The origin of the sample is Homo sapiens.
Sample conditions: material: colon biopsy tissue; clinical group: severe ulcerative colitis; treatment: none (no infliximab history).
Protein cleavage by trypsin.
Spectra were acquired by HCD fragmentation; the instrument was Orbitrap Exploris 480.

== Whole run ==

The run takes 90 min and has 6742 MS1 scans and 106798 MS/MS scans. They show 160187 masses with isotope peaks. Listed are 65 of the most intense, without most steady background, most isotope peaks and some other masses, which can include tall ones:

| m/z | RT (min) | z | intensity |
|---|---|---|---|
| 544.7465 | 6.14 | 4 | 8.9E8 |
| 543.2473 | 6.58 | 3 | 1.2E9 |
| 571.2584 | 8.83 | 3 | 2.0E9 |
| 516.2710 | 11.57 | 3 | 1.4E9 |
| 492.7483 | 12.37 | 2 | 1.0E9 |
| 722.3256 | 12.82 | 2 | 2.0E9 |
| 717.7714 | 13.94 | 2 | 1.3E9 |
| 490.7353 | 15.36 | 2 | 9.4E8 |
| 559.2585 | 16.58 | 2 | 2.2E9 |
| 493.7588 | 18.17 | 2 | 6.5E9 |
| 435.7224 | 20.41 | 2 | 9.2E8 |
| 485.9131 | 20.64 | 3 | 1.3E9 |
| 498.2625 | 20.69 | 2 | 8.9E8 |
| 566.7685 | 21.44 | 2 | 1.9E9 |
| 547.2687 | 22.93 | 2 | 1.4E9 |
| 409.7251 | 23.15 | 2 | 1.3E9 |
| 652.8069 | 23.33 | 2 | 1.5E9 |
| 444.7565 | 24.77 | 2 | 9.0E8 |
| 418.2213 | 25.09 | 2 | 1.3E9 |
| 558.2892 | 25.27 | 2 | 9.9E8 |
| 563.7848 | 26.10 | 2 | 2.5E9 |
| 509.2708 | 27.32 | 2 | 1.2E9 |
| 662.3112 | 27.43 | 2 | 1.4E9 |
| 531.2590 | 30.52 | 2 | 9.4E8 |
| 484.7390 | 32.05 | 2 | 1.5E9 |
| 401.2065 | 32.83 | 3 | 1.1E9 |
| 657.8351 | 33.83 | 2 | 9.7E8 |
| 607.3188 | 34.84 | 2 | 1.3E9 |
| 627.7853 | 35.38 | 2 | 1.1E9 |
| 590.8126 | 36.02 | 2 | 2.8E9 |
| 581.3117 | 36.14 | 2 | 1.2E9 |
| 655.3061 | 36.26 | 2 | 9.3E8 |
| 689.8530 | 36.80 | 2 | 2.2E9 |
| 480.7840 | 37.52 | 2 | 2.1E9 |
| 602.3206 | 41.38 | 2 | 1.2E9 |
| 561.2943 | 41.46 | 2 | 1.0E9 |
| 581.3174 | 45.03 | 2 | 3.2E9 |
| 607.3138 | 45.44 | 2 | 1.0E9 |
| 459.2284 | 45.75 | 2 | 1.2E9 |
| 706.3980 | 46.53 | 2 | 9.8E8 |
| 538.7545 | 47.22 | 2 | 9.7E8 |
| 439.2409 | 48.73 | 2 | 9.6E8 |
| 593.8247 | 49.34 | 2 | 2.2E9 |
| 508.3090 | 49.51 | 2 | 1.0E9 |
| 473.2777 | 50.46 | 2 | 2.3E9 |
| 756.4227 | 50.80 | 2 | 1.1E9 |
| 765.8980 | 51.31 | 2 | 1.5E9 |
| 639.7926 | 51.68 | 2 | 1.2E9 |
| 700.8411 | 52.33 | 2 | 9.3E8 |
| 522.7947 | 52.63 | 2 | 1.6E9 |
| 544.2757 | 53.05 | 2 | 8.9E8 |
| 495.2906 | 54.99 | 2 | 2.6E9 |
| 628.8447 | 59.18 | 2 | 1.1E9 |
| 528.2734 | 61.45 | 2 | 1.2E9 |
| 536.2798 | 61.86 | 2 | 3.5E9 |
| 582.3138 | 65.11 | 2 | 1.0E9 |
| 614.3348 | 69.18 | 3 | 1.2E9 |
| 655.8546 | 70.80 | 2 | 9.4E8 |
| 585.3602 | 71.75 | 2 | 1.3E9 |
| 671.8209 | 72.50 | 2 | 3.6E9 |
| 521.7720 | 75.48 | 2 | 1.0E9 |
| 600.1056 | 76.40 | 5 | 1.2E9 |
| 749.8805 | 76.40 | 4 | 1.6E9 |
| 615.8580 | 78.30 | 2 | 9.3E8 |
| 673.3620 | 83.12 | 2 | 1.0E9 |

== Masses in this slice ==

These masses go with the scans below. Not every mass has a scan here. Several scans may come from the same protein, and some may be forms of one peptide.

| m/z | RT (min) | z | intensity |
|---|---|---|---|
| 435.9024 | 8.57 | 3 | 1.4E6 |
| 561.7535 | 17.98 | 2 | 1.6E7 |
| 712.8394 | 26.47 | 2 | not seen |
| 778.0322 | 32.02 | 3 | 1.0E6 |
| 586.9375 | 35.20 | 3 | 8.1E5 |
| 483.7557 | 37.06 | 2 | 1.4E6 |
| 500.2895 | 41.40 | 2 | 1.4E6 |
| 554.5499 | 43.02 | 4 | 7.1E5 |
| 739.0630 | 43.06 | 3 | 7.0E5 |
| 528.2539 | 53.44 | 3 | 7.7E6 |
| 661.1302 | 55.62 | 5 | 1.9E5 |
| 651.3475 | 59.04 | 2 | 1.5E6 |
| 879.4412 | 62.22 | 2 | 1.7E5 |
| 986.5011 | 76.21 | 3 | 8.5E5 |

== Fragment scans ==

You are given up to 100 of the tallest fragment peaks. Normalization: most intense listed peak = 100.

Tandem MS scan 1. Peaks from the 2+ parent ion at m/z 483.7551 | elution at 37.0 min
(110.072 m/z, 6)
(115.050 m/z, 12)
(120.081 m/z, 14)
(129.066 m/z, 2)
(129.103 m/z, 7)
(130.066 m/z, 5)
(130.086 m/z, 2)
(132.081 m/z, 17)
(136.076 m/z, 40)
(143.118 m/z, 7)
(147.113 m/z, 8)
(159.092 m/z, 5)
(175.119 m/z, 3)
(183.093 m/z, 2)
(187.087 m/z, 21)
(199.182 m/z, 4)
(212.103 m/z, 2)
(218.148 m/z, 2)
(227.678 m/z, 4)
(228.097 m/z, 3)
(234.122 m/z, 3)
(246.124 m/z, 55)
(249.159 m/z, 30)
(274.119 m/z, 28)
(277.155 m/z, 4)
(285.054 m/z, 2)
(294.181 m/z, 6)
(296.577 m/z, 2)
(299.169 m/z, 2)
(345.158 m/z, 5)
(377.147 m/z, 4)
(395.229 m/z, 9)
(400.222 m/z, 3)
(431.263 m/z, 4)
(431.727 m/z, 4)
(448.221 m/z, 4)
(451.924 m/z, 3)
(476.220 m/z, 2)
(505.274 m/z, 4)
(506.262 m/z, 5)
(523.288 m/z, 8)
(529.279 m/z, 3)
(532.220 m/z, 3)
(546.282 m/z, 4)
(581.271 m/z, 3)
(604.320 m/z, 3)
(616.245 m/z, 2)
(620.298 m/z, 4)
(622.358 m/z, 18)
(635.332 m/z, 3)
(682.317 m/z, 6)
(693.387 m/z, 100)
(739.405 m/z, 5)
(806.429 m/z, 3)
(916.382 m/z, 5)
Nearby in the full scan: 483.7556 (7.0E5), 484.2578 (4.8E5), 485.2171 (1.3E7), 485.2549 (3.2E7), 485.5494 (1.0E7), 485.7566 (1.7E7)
Assignment: SWAVQTFK - confident
From: Nitric oxide synthase, inducible (NOS2, P35228)
Ions assigned: immonium F (120.081), y1-H2O (129.103), y1-NH3 (130.086), y1 (147.113), immonium W (159.092), a2 (246.124), b2 (274.119), y2-NH3 (277.155), y2 (294.181), int(AVQ) (299.169), b3 (345.158), y3 (395.229), int(AVQT) (400.222), y7-NH3++ (431.727), y4-H2O (505.274), y4-NH3 (506.262), y4 (523.288), y5 (622.358), y6 (693.387)

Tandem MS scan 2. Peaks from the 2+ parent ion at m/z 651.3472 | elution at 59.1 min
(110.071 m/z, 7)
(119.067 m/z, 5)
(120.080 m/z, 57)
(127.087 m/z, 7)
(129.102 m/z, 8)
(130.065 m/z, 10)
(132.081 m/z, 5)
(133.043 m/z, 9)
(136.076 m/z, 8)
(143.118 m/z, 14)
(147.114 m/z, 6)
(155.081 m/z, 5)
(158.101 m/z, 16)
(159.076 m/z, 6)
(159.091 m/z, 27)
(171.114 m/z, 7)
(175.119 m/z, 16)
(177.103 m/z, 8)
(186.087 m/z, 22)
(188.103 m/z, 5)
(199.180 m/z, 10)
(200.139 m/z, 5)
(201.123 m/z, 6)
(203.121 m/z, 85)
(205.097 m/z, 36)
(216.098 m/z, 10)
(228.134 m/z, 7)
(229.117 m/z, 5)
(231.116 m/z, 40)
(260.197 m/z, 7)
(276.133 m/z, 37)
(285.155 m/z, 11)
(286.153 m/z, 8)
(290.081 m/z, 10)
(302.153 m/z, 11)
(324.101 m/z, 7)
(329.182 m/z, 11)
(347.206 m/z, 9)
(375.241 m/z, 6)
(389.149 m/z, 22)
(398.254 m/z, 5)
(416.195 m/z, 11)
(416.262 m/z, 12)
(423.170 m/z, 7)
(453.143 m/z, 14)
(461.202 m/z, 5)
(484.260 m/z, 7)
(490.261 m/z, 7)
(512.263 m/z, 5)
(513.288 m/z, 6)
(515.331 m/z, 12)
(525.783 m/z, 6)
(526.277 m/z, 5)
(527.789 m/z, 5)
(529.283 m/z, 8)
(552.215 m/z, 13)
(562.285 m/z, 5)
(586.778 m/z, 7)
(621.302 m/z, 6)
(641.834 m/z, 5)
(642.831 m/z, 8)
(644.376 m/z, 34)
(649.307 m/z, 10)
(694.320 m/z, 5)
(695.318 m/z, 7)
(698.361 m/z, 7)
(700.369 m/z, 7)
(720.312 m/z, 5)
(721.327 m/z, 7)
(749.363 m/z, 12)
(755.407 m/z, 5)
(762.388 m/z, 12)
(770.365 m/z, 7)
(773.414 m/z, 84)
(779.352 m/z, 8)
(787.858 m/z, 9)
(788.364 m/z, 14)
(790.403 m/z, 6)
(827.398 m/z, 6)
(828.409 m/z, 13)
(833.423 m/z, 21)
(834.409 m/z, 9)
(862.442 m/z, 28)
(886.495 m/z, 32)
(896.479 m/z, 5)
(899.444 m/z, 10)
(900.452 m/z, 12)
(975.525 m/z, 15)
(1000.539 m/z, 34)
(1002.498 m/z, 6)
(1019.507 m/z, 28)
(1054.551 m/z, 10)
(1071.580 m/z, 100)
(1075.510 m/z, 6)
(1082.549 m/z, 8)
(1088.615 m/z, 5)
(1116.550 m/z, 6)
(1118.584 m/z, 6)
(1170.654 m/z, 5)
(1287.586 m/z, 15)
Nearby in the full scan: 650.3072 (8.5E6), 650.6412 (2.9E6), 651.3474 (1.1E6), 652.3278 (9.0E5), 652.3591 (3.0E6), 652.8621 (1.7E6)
Assignment: MVANIEEVLQR - confident
From: Vesicle-trafficking protein SEC22b (SEC22B, O75396)
Ions assigned: y1 (175.119), a2 (203.121), b2 (231.116), int(VAN) (285.155), y2-NH3 (286.153), b3 (302.153), y3-H2O (398.254), b4 (416.195), y3 (416.262), y4 (515.331), b5 (529.283), parent-NH3++ (642.831), y5 (644.376), y6-H2O (755.407), y6 (773.414), y7 (886.495), y8 (1000.539), y9-NH3 (1054.551), y9 (1071.580), y10 (1170.654)

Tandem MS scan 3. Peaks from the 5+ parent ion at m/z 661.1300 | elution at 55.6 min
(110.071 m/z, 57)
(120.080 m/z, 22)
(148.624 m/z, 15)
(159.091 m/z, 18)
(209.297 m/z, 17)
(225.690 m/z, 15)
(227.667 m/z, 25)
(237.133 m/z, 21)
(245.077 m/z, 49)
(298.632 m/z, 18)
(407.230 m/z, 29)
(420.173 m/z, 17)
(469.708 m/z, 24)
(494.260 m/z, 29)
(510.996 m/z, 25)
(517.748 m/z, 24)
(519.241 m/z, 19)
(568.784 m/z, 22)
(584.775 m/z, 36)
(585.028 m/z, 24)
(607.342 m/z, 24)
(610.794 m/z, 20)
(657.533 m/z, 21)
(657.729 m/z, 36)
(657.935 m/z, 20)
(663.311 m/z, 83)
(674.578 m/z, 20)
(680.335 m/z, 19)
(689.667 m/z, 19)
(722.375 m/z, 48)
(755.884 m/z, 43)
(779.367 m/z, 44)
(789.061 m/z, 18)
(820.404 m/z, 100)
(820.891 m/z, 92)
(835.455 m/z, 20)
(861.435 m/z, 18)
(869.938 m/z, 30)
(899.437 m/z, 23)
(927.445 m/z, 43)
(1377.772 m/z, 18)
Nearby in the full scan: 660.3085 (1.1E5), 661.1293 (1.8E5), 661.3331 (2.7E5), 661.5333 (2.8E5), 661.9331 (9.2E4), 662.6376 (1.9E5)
Assignment: HYTGHQDVVVLDHAYHGHLSSLIDISPYK - probable
From: 5-phosphohydroxy-L-lysine phospho-lyase (PHYKPL, Q8IUZ5)
Ions assigned: immonium H (110.071), b5++ (298.632), y3 (407.230), b7++ (420.173), b8++ (469.708), y4 (494.260), b9++ (519.241), b10++ (568.784), y5 (607.342), parent-H2O^5 (657.533), parent-NH3^5 (657.729), parent-NH3^5 iso1 (657.935), b18+++ (689.667), y6 (722.375), y7 (835.455)

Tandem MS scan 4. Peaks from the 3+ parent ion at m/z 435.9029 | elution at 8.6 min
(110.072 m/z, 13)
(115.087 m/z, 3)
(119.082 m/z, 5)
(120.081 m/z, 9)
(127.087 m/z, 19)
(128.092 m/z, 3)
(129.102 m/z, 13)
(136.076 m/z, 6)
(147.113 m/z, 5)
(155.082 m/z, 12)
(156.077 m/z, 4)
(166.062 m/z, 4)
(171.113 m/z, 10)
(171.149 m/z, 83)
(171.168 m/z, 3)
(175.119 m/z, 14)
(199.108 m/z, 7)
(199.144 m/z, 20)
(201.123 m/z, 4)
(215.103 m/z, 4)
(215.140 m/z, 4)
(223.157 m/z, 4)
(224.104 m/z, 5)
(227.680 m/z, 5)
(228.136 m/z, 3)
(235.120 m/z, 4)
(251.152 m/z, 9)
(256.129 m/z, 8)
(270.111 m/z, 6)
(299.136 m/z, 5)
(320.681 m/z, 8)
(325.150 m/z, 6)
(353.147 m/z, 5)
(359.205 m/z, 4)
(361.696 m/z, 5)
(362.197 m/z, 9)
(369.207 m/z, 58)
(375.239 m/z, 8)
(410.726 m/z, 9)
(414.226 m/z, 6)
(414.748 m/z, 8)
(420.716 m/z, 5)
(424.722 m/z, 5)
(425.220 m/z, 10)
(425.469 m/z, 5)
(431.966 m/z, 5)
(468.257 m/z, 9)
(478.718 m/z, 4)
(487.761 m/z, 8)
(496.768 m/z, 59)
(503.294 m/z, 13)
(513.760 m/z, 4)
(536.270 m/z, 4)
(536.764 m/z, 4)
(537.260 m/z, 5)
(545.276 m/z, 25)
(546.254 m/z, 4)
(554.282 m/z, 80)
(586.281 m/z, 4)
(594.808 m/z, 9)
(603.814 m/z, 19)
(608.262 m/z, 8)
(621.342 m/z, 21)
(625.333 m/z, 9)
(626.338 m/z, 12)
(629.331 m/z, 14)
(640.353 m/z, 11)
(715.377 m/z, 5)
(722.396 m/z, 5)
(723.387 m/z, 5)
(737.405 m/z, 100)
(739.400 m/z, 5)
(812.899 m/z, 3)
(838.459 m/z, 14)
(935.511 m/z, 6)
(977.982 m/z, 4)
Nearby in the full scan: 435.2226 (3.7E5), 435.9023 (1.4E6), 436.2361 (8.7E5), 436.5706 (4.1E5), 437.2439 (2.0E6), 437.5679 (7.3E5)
Assignment: VVDGPTPHQTVR - confident
From: Nitric oxide synthase, inducible (NOS2, P35228)
Ions assigned: immonium H (110.072), int(GP-CO) (127.087), int(GP-CO) iso1 (128.092), int(GP) (155.082), int(PT-CO) (171.113), a2 (171.149), y1 (175.119), int(PT) (199.108), b2 (199.144), int(TV) (201.123), int(VD) (215.103), int(PH) (235.120), int(GPT) (256.129), int(DGP) (270.111), y5++ (320.681), y6++ (369.207), y3 (375.239), y7-H2O++ (410.726), y8++ (468.257), y9-H2O++ (487.761), y9++ (496.768), y4 (503.294), y10-H2O++ (545.276), y10++ (554.282), y11-H2O++ (594.808), y11++ (603.814), y5 (640.353), y6 (737.405), y7 (838.459), y8 (935.511)

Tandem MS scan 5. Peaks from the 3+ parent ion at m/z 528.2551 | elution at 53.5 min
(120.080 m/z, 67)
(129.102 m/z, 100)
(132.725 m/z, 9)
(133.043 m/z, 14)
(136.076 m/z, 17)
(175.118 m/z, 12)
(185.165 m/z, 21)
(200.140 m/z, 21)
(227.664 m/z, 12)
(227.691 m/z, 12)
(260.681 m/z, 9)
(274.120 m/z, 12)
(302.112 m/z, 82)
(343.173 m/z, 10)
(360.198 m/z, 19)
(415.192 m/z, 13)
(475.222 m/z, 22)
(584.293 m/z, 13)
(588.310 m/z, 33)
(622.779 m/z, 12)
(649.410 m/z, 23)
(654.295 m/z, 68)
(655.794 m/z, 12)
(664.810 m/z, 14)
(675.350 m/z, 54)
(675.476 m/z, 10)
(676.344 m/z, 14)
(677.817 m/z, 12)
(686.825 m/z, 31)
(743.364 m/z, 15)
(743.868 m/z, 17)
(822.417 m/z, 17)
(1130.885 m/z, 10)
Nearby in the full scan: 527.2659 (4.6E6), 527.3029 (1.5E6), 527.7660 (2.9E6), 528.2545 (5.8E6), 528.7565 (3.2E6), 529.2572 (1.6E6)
Assignment: FKPPMC[Carbamidomethyl]FSLDNAR - confident
From: 5-phosphohydroxy-L-lysine phospho-lyase (PHYKPL, Q8IUZ5)
Ions assigned: immonium F (120.080), immonium C(cam) (133.043), y1 (175.118), y3-NH3 (343.173), y3 (360.198), y4 (475.222), b5-NH3 (584.293), y5 (588.310), y11++ (654.295), y6 (675.350), y7 (822.417)

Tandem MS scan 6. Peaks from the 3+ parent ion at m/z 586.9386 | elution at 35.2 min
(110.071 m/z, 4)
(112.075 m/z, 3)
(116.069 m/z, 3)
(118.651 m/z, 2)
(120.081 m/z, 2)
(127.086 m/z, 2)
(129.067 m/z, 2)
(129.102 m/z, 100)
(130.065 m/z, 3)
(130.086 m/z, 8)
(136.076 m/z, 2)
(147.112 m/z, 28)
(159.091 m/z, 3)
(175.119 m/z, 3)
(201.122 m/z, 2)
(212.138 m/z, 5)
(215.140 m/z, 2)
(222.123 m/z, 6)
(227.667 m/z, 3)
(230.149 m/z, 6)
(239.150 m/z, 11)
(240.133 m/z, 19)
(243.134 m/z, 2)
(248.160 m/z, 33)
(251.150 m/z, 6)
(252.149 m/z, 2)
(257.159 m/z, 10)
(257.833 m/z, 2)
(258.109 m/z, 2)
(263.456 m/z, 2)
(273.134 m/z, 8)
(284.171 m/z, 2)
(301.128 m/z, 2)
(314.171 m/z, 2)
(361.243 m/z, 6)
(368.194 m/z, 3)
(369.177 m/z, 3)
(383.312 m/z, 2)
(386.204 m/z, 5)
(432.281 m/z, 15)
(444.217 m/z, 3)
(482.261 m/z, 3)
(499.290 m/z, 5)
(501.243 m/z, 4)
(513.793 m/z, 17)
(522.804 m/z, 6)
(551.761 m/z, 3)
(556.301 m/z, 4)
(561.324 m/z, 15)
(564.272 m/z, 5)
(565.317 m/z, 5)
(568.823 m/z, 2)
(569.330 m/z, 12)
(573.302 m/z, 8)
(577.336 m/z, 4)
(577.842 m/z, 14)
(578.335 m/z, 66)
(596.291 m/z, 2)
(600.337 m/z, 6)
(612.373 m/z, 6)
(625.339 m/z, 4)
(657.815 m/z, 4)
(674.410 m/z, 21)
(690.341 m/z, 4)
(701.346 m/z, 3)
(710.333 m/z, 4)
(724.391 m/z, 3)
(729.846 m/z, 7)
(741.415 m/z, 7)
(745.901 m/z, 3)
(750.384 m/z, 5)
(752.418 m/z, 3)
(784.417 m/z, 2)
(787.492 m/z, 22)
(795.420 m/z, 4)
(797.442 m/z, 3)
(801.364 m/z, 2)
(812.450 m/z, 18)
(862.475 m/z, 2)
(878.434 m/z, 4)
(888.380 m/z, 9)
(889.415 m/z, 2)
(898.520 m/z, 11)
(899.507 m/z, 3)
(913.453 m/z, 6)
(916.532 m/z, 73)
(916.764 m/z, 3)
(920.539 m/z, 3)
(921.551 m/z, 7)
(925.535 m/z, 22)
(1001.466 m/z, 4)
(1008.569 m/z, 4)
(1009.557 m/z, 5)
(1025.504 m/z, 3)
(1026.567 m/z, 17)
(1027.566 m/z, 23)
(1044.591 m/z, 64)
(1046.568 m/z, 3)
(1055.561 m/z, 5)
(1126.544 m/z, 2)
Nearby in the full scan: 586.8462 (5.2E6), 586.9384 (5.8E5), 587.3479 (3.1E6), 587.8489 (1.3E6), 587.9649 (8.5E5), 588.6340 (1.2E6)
Assignment: NWGSGMTFQDTLHHK - probable
From: Nitric oxide synthase, inducible (NOS2, P35228)
Ions assigned: immonium H (110.071), immonium F (120.081), y1-H2O (129.102), y1-NH3 (130.086), y1 (147.112), immonium W (159.091), a2 (273.134), y2 (284.171), b2 (301.128), y11++ (657.815), y12++ (701.346), y13++ (729.846), y6 (750.384), y7 (878.434), y8 (1025.504), y9 (1126.544)
Likely interfering peptide: KQELLEALTK, 2+, precursor 586.85. Ions: y2 (248.160), b2 (257.159), y3 (361.243), b3 (386.204), y4 (432.281), y5 (561.324), b5 (612.373), y6 (674.410), b6 (741.415), y7 (787.492), b7 (812.450), y8 (916.532), b8 (925.535), y9 (1044.591)

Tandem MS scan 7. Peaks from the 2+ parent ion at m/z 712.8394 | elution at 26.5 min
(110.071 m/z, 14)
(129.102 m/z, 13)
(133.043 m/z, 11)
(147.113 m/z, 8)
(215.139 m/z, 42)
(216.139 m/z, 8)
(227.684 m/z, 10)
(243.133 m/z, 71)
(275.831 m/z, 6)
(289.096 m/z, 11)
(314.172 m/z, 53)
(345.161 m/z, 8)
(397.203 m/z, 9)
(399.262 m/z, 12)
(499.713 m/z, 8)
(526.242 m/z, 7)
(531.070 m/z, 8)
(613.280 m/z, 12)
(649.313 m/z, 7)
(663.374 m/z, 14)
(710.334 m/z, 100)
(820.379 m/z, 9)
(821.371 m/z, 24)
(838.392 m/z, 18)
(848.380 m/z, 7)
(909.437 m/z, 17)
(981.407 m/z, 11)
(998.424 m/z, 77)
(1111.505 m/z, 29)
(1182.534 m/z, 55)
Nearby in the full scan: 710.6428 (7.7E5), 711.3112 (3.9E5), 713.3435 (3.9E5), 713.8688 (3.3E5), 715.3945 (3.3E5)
Assignment: LEALC[Carbamidomethyl]QPSEYSK - confident
From: Nitric oxide synthase, inducible (NOS2, P35228)
Ions assigned: y1-H2O (129.102), immonium C(cam) (133.043), y1 (147.113), a2 (215.139), b2 (243.133), int(C[Carbamidomethyl]Q) (289.096), b3 (314.172), int(ALC[Carbamidomethyl]) (345.161), y3 (397.203), y8++ (499.713), y4 (526.242), y5 (613.280), y6 (710.334), y7-H2O (820.379), y7-NH3 (821.371), y7 (838.392), y8-NH3 (981.407), y8 (998.424), y9 (1111.505), y10 (1182.534)

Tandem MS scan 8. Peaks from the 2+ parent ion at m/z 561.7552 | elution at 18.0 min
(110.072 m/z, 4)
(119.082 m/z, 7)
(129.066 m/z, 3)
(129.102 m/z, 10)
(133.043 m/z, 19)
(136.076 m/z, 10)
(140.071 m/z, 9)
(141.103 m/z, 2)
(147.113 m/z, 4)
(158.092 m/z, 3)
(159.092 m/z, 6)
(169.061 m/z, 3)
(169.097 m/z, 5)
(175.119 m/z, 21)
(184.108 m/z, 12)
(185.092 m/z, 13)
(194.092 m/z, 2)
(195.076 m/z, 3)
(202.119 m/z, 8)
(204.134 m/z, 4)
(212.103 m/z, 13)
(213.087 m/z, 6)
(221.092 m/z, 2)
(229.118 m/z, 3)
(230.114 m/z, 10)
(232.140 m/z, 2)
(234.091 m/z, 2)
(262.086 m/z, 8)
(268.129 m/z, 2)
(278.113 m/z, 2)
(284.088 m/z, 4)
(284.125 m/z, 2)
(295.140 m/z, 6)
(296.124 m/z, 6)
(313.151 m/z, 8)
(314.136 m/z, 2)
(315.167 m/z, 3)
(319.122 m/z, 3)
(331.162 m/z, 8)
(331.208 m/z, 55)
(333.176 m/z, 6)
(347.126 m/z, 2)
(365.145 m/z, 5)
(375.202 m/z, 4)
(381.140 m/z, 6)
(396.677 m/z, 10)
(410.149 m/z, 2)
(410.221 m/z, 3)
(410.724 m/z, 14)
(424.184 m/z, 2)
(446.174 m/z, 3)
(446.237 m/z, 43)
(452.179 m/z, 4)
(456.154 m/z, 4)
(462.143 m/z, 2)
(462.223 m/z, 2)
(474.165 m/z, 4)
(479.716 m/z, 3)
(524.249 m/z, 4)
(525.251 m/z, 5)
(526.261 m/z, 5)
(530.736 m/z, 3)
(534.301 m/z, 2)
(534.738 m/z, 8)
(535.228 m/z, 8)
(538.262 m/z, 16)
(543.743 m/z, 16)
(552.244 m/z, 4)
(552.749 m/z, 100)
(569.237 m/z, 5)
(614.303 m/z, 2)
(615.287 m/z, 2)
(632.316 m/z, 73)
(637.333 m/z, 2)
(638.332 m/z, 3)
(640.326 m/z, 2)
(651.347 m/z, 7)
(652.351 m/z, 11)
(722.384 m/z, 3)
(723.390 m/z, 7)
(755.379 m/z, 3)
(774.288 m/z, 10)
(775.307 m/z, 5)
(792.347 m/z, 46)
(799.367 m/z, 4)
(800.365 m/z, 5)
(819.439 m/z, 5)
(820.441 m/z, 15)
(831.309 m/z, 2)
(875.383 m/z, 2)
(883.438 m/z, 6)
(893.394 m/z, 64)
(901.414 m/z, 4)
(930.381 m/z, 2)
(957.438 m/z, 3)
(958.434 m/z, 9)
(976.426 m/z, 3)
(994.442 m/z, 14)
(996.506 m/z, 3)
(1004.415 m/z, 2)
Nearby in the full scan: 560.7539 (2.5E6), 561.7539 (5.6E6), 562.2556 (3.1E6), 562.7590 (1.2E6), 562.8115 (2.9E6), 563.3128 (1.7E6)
Assignment: QTTC[Carbamidomethyl]WDGVR - confident
From: Thymocyte nuclear protein 1 (THYN1, Q9P016)
Ions assigned: immonium C(cam) (133.043), y1-NH3 (158.092), immonium W (159.092), y1 (175.119), a2 (202.119), b2-H2O (212.103), b2-NH3 (213.087), b2 (230.114), int(TC[Carbamidomethyl]-CO) (234.091), int(TC[Carbamidomethyl]) (262.086), b3-H2O (313.151), b3-NH3 (314.136), b3 (331.162), y3 (331.208), y6++ (396.677), y4 (446.237), int(C[Carbamidomethyl]WD) (462.143), b4-NH3 (474.165), parent-H2O++ (552.749), y5-H2O (614.303), y5-NH3 (615.287), y5 (632.316), b6-H2O (774.288), y6 (792.347), b7-H2O (831.309), y7-H2O (875.383), y7 (893.394), b8-H2O (930.381), y8-H2O (976.426), y8 (994.442)

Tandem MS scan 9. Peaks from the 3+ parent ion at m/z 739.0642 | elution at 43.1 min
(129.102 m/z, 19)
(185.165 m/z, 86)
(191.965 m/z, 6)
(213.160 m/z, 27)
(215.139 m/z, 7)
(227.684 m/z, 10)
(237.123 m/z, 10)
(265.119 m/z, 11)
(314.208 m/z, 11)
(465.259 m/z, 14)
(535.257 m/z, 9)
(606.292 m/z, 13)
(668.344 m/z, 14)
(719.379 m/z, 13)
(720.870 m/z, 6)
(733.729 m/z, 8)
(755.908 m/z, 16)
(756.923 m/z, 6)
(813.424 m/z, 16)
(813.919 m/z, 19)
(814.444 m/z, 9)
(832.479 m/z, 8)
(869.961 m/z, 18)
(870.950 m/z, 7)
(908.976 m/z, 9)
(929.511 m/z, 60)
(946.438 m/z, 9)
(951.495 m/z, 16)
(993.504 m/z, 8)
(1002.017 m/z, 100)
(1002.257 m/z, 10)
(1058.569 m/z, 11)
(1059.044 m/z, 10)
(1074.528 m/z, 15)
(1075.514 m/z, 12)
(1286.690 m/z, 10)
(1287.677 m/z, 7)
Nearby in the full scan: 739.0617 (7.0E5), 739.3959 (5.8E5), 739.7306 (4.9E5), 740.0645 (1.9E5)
Assignment: VITYLDHSTQKPLIAC[Carbamidomethyl]VEK - confident
From: Cullin-4A (CUL4A, Q13619)
Ions assigned: y1-H2O (129.102), a2 (185.165), b2 (213.160), int(IT) (215.139), int(TY-CO) (237.123), int(TY) (265.119), b3 (314.208), y8++ (465.259), y4 (535.257), y5 (606.292), y17+++ (668.344), y6 (719.379), y13++ (755.908), y14++ (813.424), y14++ iso1 (813.919), y7-H2O (814.444), y15++ (869.961), y8 (929.511), y16++ (951.495), y17-NH3++ (993.504), y17++ (1002.017), y18++ (1058.569), b11 (1286.690)

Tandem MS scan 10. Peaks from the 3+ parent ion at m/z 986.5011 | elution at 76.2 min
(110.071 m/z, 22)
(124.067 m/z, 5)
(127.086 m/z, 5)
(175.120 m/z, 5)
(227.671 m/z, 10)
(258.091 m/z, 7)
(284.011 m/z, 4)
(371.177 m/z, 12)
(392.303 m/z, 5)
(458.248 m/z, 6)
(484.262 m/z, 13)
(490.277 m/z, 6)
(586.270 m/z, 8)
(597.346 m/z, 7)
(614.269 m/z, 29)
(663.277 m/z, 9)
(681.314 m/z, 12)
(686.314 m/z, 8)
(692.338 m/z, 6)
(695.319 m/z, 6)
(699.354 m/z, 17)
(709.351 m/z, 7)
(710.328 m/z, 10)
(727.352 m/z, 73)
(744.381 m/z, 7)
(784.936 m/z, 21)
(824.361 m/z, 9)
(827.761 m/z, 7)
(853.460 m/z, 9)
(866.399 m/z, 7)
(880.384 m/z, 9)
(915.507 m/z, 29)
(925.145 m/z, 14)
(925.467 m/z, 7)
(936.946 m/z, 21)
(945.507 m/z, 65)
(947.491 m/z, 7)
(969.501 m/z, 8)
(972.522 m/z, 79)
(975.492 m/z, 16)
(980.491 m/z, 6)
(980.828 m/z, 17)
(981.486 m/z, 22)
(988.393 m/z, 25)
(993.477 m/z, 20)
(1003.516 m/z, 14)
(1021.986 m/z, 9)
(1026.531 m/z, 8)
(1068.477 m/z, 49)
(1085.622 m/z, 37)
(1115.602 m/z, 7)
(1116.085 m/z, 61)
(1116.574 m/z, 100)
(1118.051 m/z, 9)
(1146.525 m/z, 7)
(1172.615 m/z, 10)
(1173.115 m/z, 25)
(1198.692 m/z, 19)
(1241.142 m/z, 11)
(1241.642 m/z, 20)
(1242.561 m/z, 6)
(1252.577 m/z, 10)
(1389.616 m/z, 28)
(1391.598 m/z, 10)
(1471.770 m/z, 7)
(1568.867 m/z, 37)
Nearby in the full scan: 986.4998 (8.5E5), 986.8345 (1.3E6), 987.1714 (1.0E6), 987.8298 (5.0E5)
Assignment: NASGFHLPEDPSHPC[Carbamidomethyl]ILIGPGTGIAPFR - probable
From: Nitric oxide synthase, inducible (NOS2, P35228)
Ions assigned: immonium H (110.071), y1 (175.120), int(PC[Carbamidomethyl]) (258.091), int(PC[Carbamidomethyl]I) (371.177), y9++ (458.248), int(PC[Carbamidomethyl]IL) (484.262), y4 (490.277), a6 (586.270), int(PC[Carbamidomethyl]ILI) (597.346), b6 (614.269), int(PEDPSH) (663.277), b13-H2O++ (686.314), b13++ (695.319), a7 (699.354), b7-H2O (709.351), b7-NH3 (710.328), b7 (727.352), y15++ (784.936), y16++ (853.460), b16++ (880.384), y9 (915.507), b17++ (936.946), y18++ (945.507), y10 (972.522), parent-H2O+++ (980.491), parent-NH3+++ (980.828), b18++ (993.477), b19++ (1021.986), b10 (1068.477), y11 (1085.622), y21++ (1116.085), y22++ (1172.615), y22++ iso1 (1173.115), y12 (1198.692), y23++ (1241.142), y23++ iso1 (1241.642), b12 (1252.577), b13 (1389.616), y15 (1568.867)

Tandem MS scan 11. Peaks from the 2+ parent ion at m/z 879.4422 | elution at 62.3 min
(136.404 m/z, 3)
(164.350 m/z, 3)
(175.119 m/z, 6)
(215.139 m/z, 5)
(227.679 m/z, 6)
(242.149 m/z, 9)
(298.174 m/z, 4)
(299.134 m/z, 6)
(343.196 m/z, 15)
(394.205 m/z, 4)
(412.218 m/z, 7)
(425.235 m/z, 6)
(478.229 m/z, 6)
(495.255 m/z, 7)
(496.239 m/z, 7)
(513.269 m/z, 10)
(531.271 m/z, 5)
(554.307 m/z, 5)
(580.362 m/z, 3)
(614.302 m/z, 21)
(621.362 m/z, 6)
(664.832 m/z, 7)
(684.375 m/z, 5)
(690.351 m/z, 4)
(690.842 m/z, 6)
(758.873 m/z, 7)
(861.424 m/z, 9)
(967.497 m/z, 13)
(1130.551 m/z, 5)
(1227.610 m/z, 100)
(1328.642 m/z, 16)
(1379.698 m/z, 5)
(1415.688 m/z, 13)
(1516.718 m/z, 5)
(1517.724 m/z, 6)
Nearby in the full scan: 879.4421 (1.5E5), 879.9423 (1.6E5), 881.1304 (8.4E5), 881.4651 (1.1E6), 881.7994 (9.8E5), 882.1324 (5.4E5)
Assignment: GALTSTPYSPTQHLER - confident
From: CYFIP-related Rac1 interactor B (CYRIB, Q9NUQ9)
Ions assigned: y1 (175.119), int(LT) (215.139), b3 (242.149), b4 (343.196), b5-H2O (412.218), b6-H2O (513.269), b6 (531.271), y4 (554.307), y10++ (614.302), y11++ (664.832), y13++ (758.873), y8 (967.497), y9 (1130.551), y10 (1227.610), y11 (1328.642), y12 (1415.688), y13 (1516.718), y13 iso1 (1517.724)

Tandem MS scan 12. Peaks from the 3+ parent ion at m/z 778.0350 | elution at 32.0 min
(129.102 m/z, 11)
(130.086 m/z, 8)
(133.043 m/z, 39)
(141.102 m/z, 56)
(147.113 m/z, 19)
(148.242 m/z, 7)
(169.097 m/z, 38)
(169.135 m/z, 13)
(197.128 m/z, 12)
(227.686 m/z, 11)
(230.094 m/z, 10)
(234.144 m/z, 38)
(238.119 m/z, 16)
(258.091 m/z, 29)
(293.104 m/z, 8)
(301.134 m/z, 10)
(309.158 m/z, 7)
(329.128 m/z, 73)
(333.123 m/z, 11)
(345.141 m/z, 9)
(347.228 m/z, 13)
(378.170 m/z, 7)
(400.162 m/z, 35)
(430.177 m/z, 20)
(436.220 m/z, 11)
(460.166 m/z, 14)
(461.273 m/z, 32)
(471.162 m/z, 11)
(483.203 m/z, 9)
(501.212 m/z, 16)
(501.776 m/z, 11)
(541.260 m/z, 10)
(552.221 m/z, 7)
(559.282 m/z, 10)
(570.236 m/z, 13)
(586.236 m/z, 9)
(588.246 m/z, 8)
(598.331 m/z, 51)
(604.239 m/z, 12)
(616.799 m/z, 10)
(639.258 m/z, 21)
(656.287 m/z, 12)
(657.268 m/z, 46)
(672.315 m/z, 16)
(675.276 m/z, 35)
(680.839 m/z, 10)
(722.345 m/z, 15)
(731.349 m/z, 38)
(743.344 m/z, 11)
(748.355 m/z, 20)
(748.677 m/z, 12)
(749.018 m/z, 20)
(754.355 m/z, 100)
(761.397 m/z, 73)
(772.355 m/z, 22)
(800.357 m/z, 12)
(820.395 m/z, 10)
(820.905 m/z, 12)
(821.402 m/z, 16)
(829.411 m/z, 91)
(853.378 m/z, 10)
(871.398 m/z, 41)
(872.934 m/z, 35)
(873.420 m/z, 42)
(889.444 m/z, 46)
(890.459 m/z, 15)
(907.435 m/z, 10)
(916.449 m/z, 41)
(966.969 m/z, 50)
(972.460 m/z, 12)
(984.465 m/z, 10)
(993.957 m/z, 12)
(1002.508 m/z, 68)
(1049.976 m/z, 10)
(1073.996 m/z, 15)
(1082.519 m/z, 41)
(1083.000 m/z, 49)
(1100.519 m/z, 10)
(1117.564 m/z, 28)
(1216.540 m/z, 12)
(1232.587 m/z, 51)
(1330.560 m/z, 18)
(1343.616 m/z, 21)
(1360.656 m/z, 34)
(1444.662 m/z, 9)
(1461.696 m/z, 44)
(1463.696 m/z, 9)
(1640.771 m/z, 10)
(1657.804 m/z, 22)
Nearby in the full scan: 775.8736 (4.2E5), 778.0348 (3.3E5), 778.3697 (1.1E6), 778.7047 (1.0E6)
Assignment: APC[Carbamidomethyl]ATSSPVTQDDLQYHNLSK - probable or PAC[Carbamidomethyl]ATSSPVTQDDLQYHNLSK - unlikely
The order of two neighbouring residues is in doubt.
From: Nitric oxide synthase, inducible (NOS2, P35228)
Ions assigned (top candidate): y1-H2O (129.102), y1-NH3 (130.086), immonium C(cam) (133.043), a2 (141.102), y1 (147.113), b2 (169.097), int(PV-CO) (169.135), int(PV) (197.128), int(PC[Carbamidomethyl]-CO) (230.094), y2 (234.144), int(PC[Carbamidomethyl]) (258.091), a3 (301.134), b3 (329.128), int(C[Carbamidomethyl]AT) (333.123), int(TQD) (345.141), y3 (347.228), b4 (400.162), int(PC[Carbamidomethyl]AT) (430.177), y7-H2O++ (436.220), int(TQDD) (460.166), y4 (461.273), b5-H2O (483.203), b5 (501.212), y8++ (501.776), int(PVTQD) (541.260), y9++ (559.282), b6-H2O (570.236), b6 (588.246), y5 (598.331), int(PC[Carbamidomethyl]ATSS) (604.239), y10++ (616.799), int(PVTQDD) (656.287), b7-H2O (657.268), y11-NH3++ (672.315), b7 (675.276), y12-H2O++ (722.345), y12++ (731.349), y20+++ (754.355), y6 (761.397), parent-NH3+++ (772.355), y14-NH3++ (820.905), y14-NH3++ iso1 (821.402), y14++ (829.411), b9-H2O (853.378), b9 (871.398), y15++ (872.934), y7 (889.444), y16-H2O++ (907.435), y16++ (916.449), y17++ (966.969), b19++ (1049.976), y19-NH3++ (1073.996), b11 (1100.519), y9 (1117.564), y10 (1232.587), b13 (1330.560), y11-NH3 (1343.616), y11 (1360.656), y12-NH3 (1444.662), y12 (1461.696), y14-NH3 (1640.771), y14 (1657.804)

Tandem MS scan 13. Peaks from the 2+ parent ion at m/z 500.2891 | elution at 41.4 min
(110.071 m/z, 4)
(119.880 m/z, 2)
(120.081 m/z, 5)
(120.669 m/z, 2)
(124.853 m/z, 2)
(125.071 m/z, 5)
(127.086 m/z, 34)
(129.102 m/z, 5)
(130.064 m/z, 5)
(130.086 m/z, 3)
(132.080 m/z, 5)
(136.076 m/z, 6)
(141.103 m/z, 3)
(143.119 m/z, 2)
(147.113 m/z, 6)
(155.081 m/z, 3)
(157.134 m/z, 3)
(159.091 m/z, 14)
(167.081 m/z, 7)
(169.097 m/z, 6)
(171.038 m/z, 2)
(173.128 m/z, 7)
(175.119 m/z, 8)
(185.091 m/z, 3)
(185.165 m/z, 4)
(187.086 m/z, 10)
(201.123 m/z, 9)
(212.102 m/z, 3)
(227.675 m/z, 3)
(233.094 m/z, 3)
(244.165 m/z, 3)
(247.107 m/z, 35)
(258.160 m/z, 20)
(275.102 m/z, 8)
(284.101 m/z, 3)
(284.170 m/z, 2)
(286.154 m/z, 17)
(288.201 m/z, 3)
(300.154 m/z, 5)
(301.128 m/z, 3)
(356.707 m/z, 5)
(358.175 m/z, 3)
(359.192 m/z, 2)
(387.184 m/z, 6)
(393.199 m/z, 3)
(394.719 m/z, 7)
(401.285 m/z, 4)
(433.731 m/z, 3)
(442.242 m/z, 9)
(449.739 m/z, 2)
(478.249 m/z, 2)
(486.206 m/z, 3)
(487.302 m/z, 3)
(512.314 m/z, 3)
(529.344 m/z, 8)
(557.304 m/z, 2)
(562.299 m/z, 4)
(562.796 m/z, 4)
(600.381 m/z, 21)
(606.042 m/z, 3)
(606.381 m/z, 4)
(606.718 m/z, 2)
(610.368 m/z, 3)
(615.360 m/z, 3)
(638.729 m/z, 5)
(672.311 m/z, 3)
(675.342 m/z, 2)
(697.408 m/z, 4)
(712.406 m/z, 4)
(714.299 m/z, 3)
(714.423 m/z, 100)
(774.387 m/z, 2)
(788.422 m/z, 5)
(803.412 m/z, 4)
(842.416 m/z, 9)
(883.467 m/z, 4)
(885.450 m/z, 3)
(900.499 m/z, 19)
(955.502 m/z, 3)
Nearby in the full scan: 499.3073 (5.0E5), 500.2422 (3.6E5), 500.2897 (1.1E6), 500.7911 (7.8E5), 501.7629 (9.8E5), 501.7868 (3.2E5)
Assignment: VWNAQLIR - confident
From: Nitric oxide synthase, inducible (NOS2, P35228)
Ions assigned: immonium W (159.091), y1 (175.119), a2 (258.160), b2 (286.154), y2 (288.201), int(WN) (301.128), y3 (401.285), y7-NH3++ (442.242), y4-NH3 (512.314), y4 (529.344), y5 (600.381), y6 (714.423), y7-NH3 (883.467), y7 (900.499)

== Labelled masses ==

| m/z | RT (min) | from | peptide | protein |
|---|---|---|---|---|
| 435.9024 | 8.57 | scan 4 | VVDGPTPHQTVR | NOS2 |
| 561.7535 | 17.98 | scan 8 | QTTC[Carbamidomethyl]WDGVR | THYN1 |
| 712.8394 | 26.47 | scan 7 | LEALC[Carbamidomethyl]QPSEYSK | NOS2 |
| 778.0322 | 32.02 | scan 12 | APC[Carbamidomethyl]ATSSPVTQDDLQYHNLSK | NOS2 |
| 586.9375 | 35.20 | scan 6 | NWGSGMTFQDTLHHK | NOS2 |
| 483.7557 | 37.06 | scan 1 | SWAVQTFK | NOS2 |
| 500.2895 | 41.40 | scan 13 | VWNAQLIR | NOS2 |
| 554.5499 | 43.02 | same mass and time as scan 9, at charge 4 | VITYLDHSTQKPLIAC[Carbamidomethyl]VEK | CUL4A |
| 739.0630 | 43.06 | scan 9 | VITYLDHSTQKPLIAC[Carbamidomethyl]VEK | CUL4A |
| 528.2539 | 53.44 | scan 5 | FKPPMC[Carbamidomethyl]FSLDNAR | PHYKPL |
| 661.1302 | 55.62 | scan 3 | HYTGHQDVVVLDHAYHGHLSSLIDISPYK | PHYKPL |
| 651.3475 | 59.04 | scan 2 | MVANIEEVLQR | SEC22B |
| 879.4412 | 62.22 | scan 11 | GALTSTPYSPTQHLER | CYRIB |
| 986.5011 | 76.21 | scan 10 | NASGFHLPEDPSHPC[Carbamidomethyl]ILIGPGTGIAPFR | NOS2 |

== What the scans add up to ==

- Scans 1, 4, 6, 7, 10, 12 and 13: 7 peptides of Nitric oxide synthase, inducible (NOS2, P35228). These scans cover residues 31-51, 89-103, 259-266, 671-678, 791-802, 859-870 and 963-990 of its 1153 residues.
- Scans 3 and 5: 2 peptides of 5-phosphohydroxy-L-lysine phospho-lyase (PHYKPL, Q8IUZ5). These scans cover residues 126-154 and 411-423 of its 450 residues.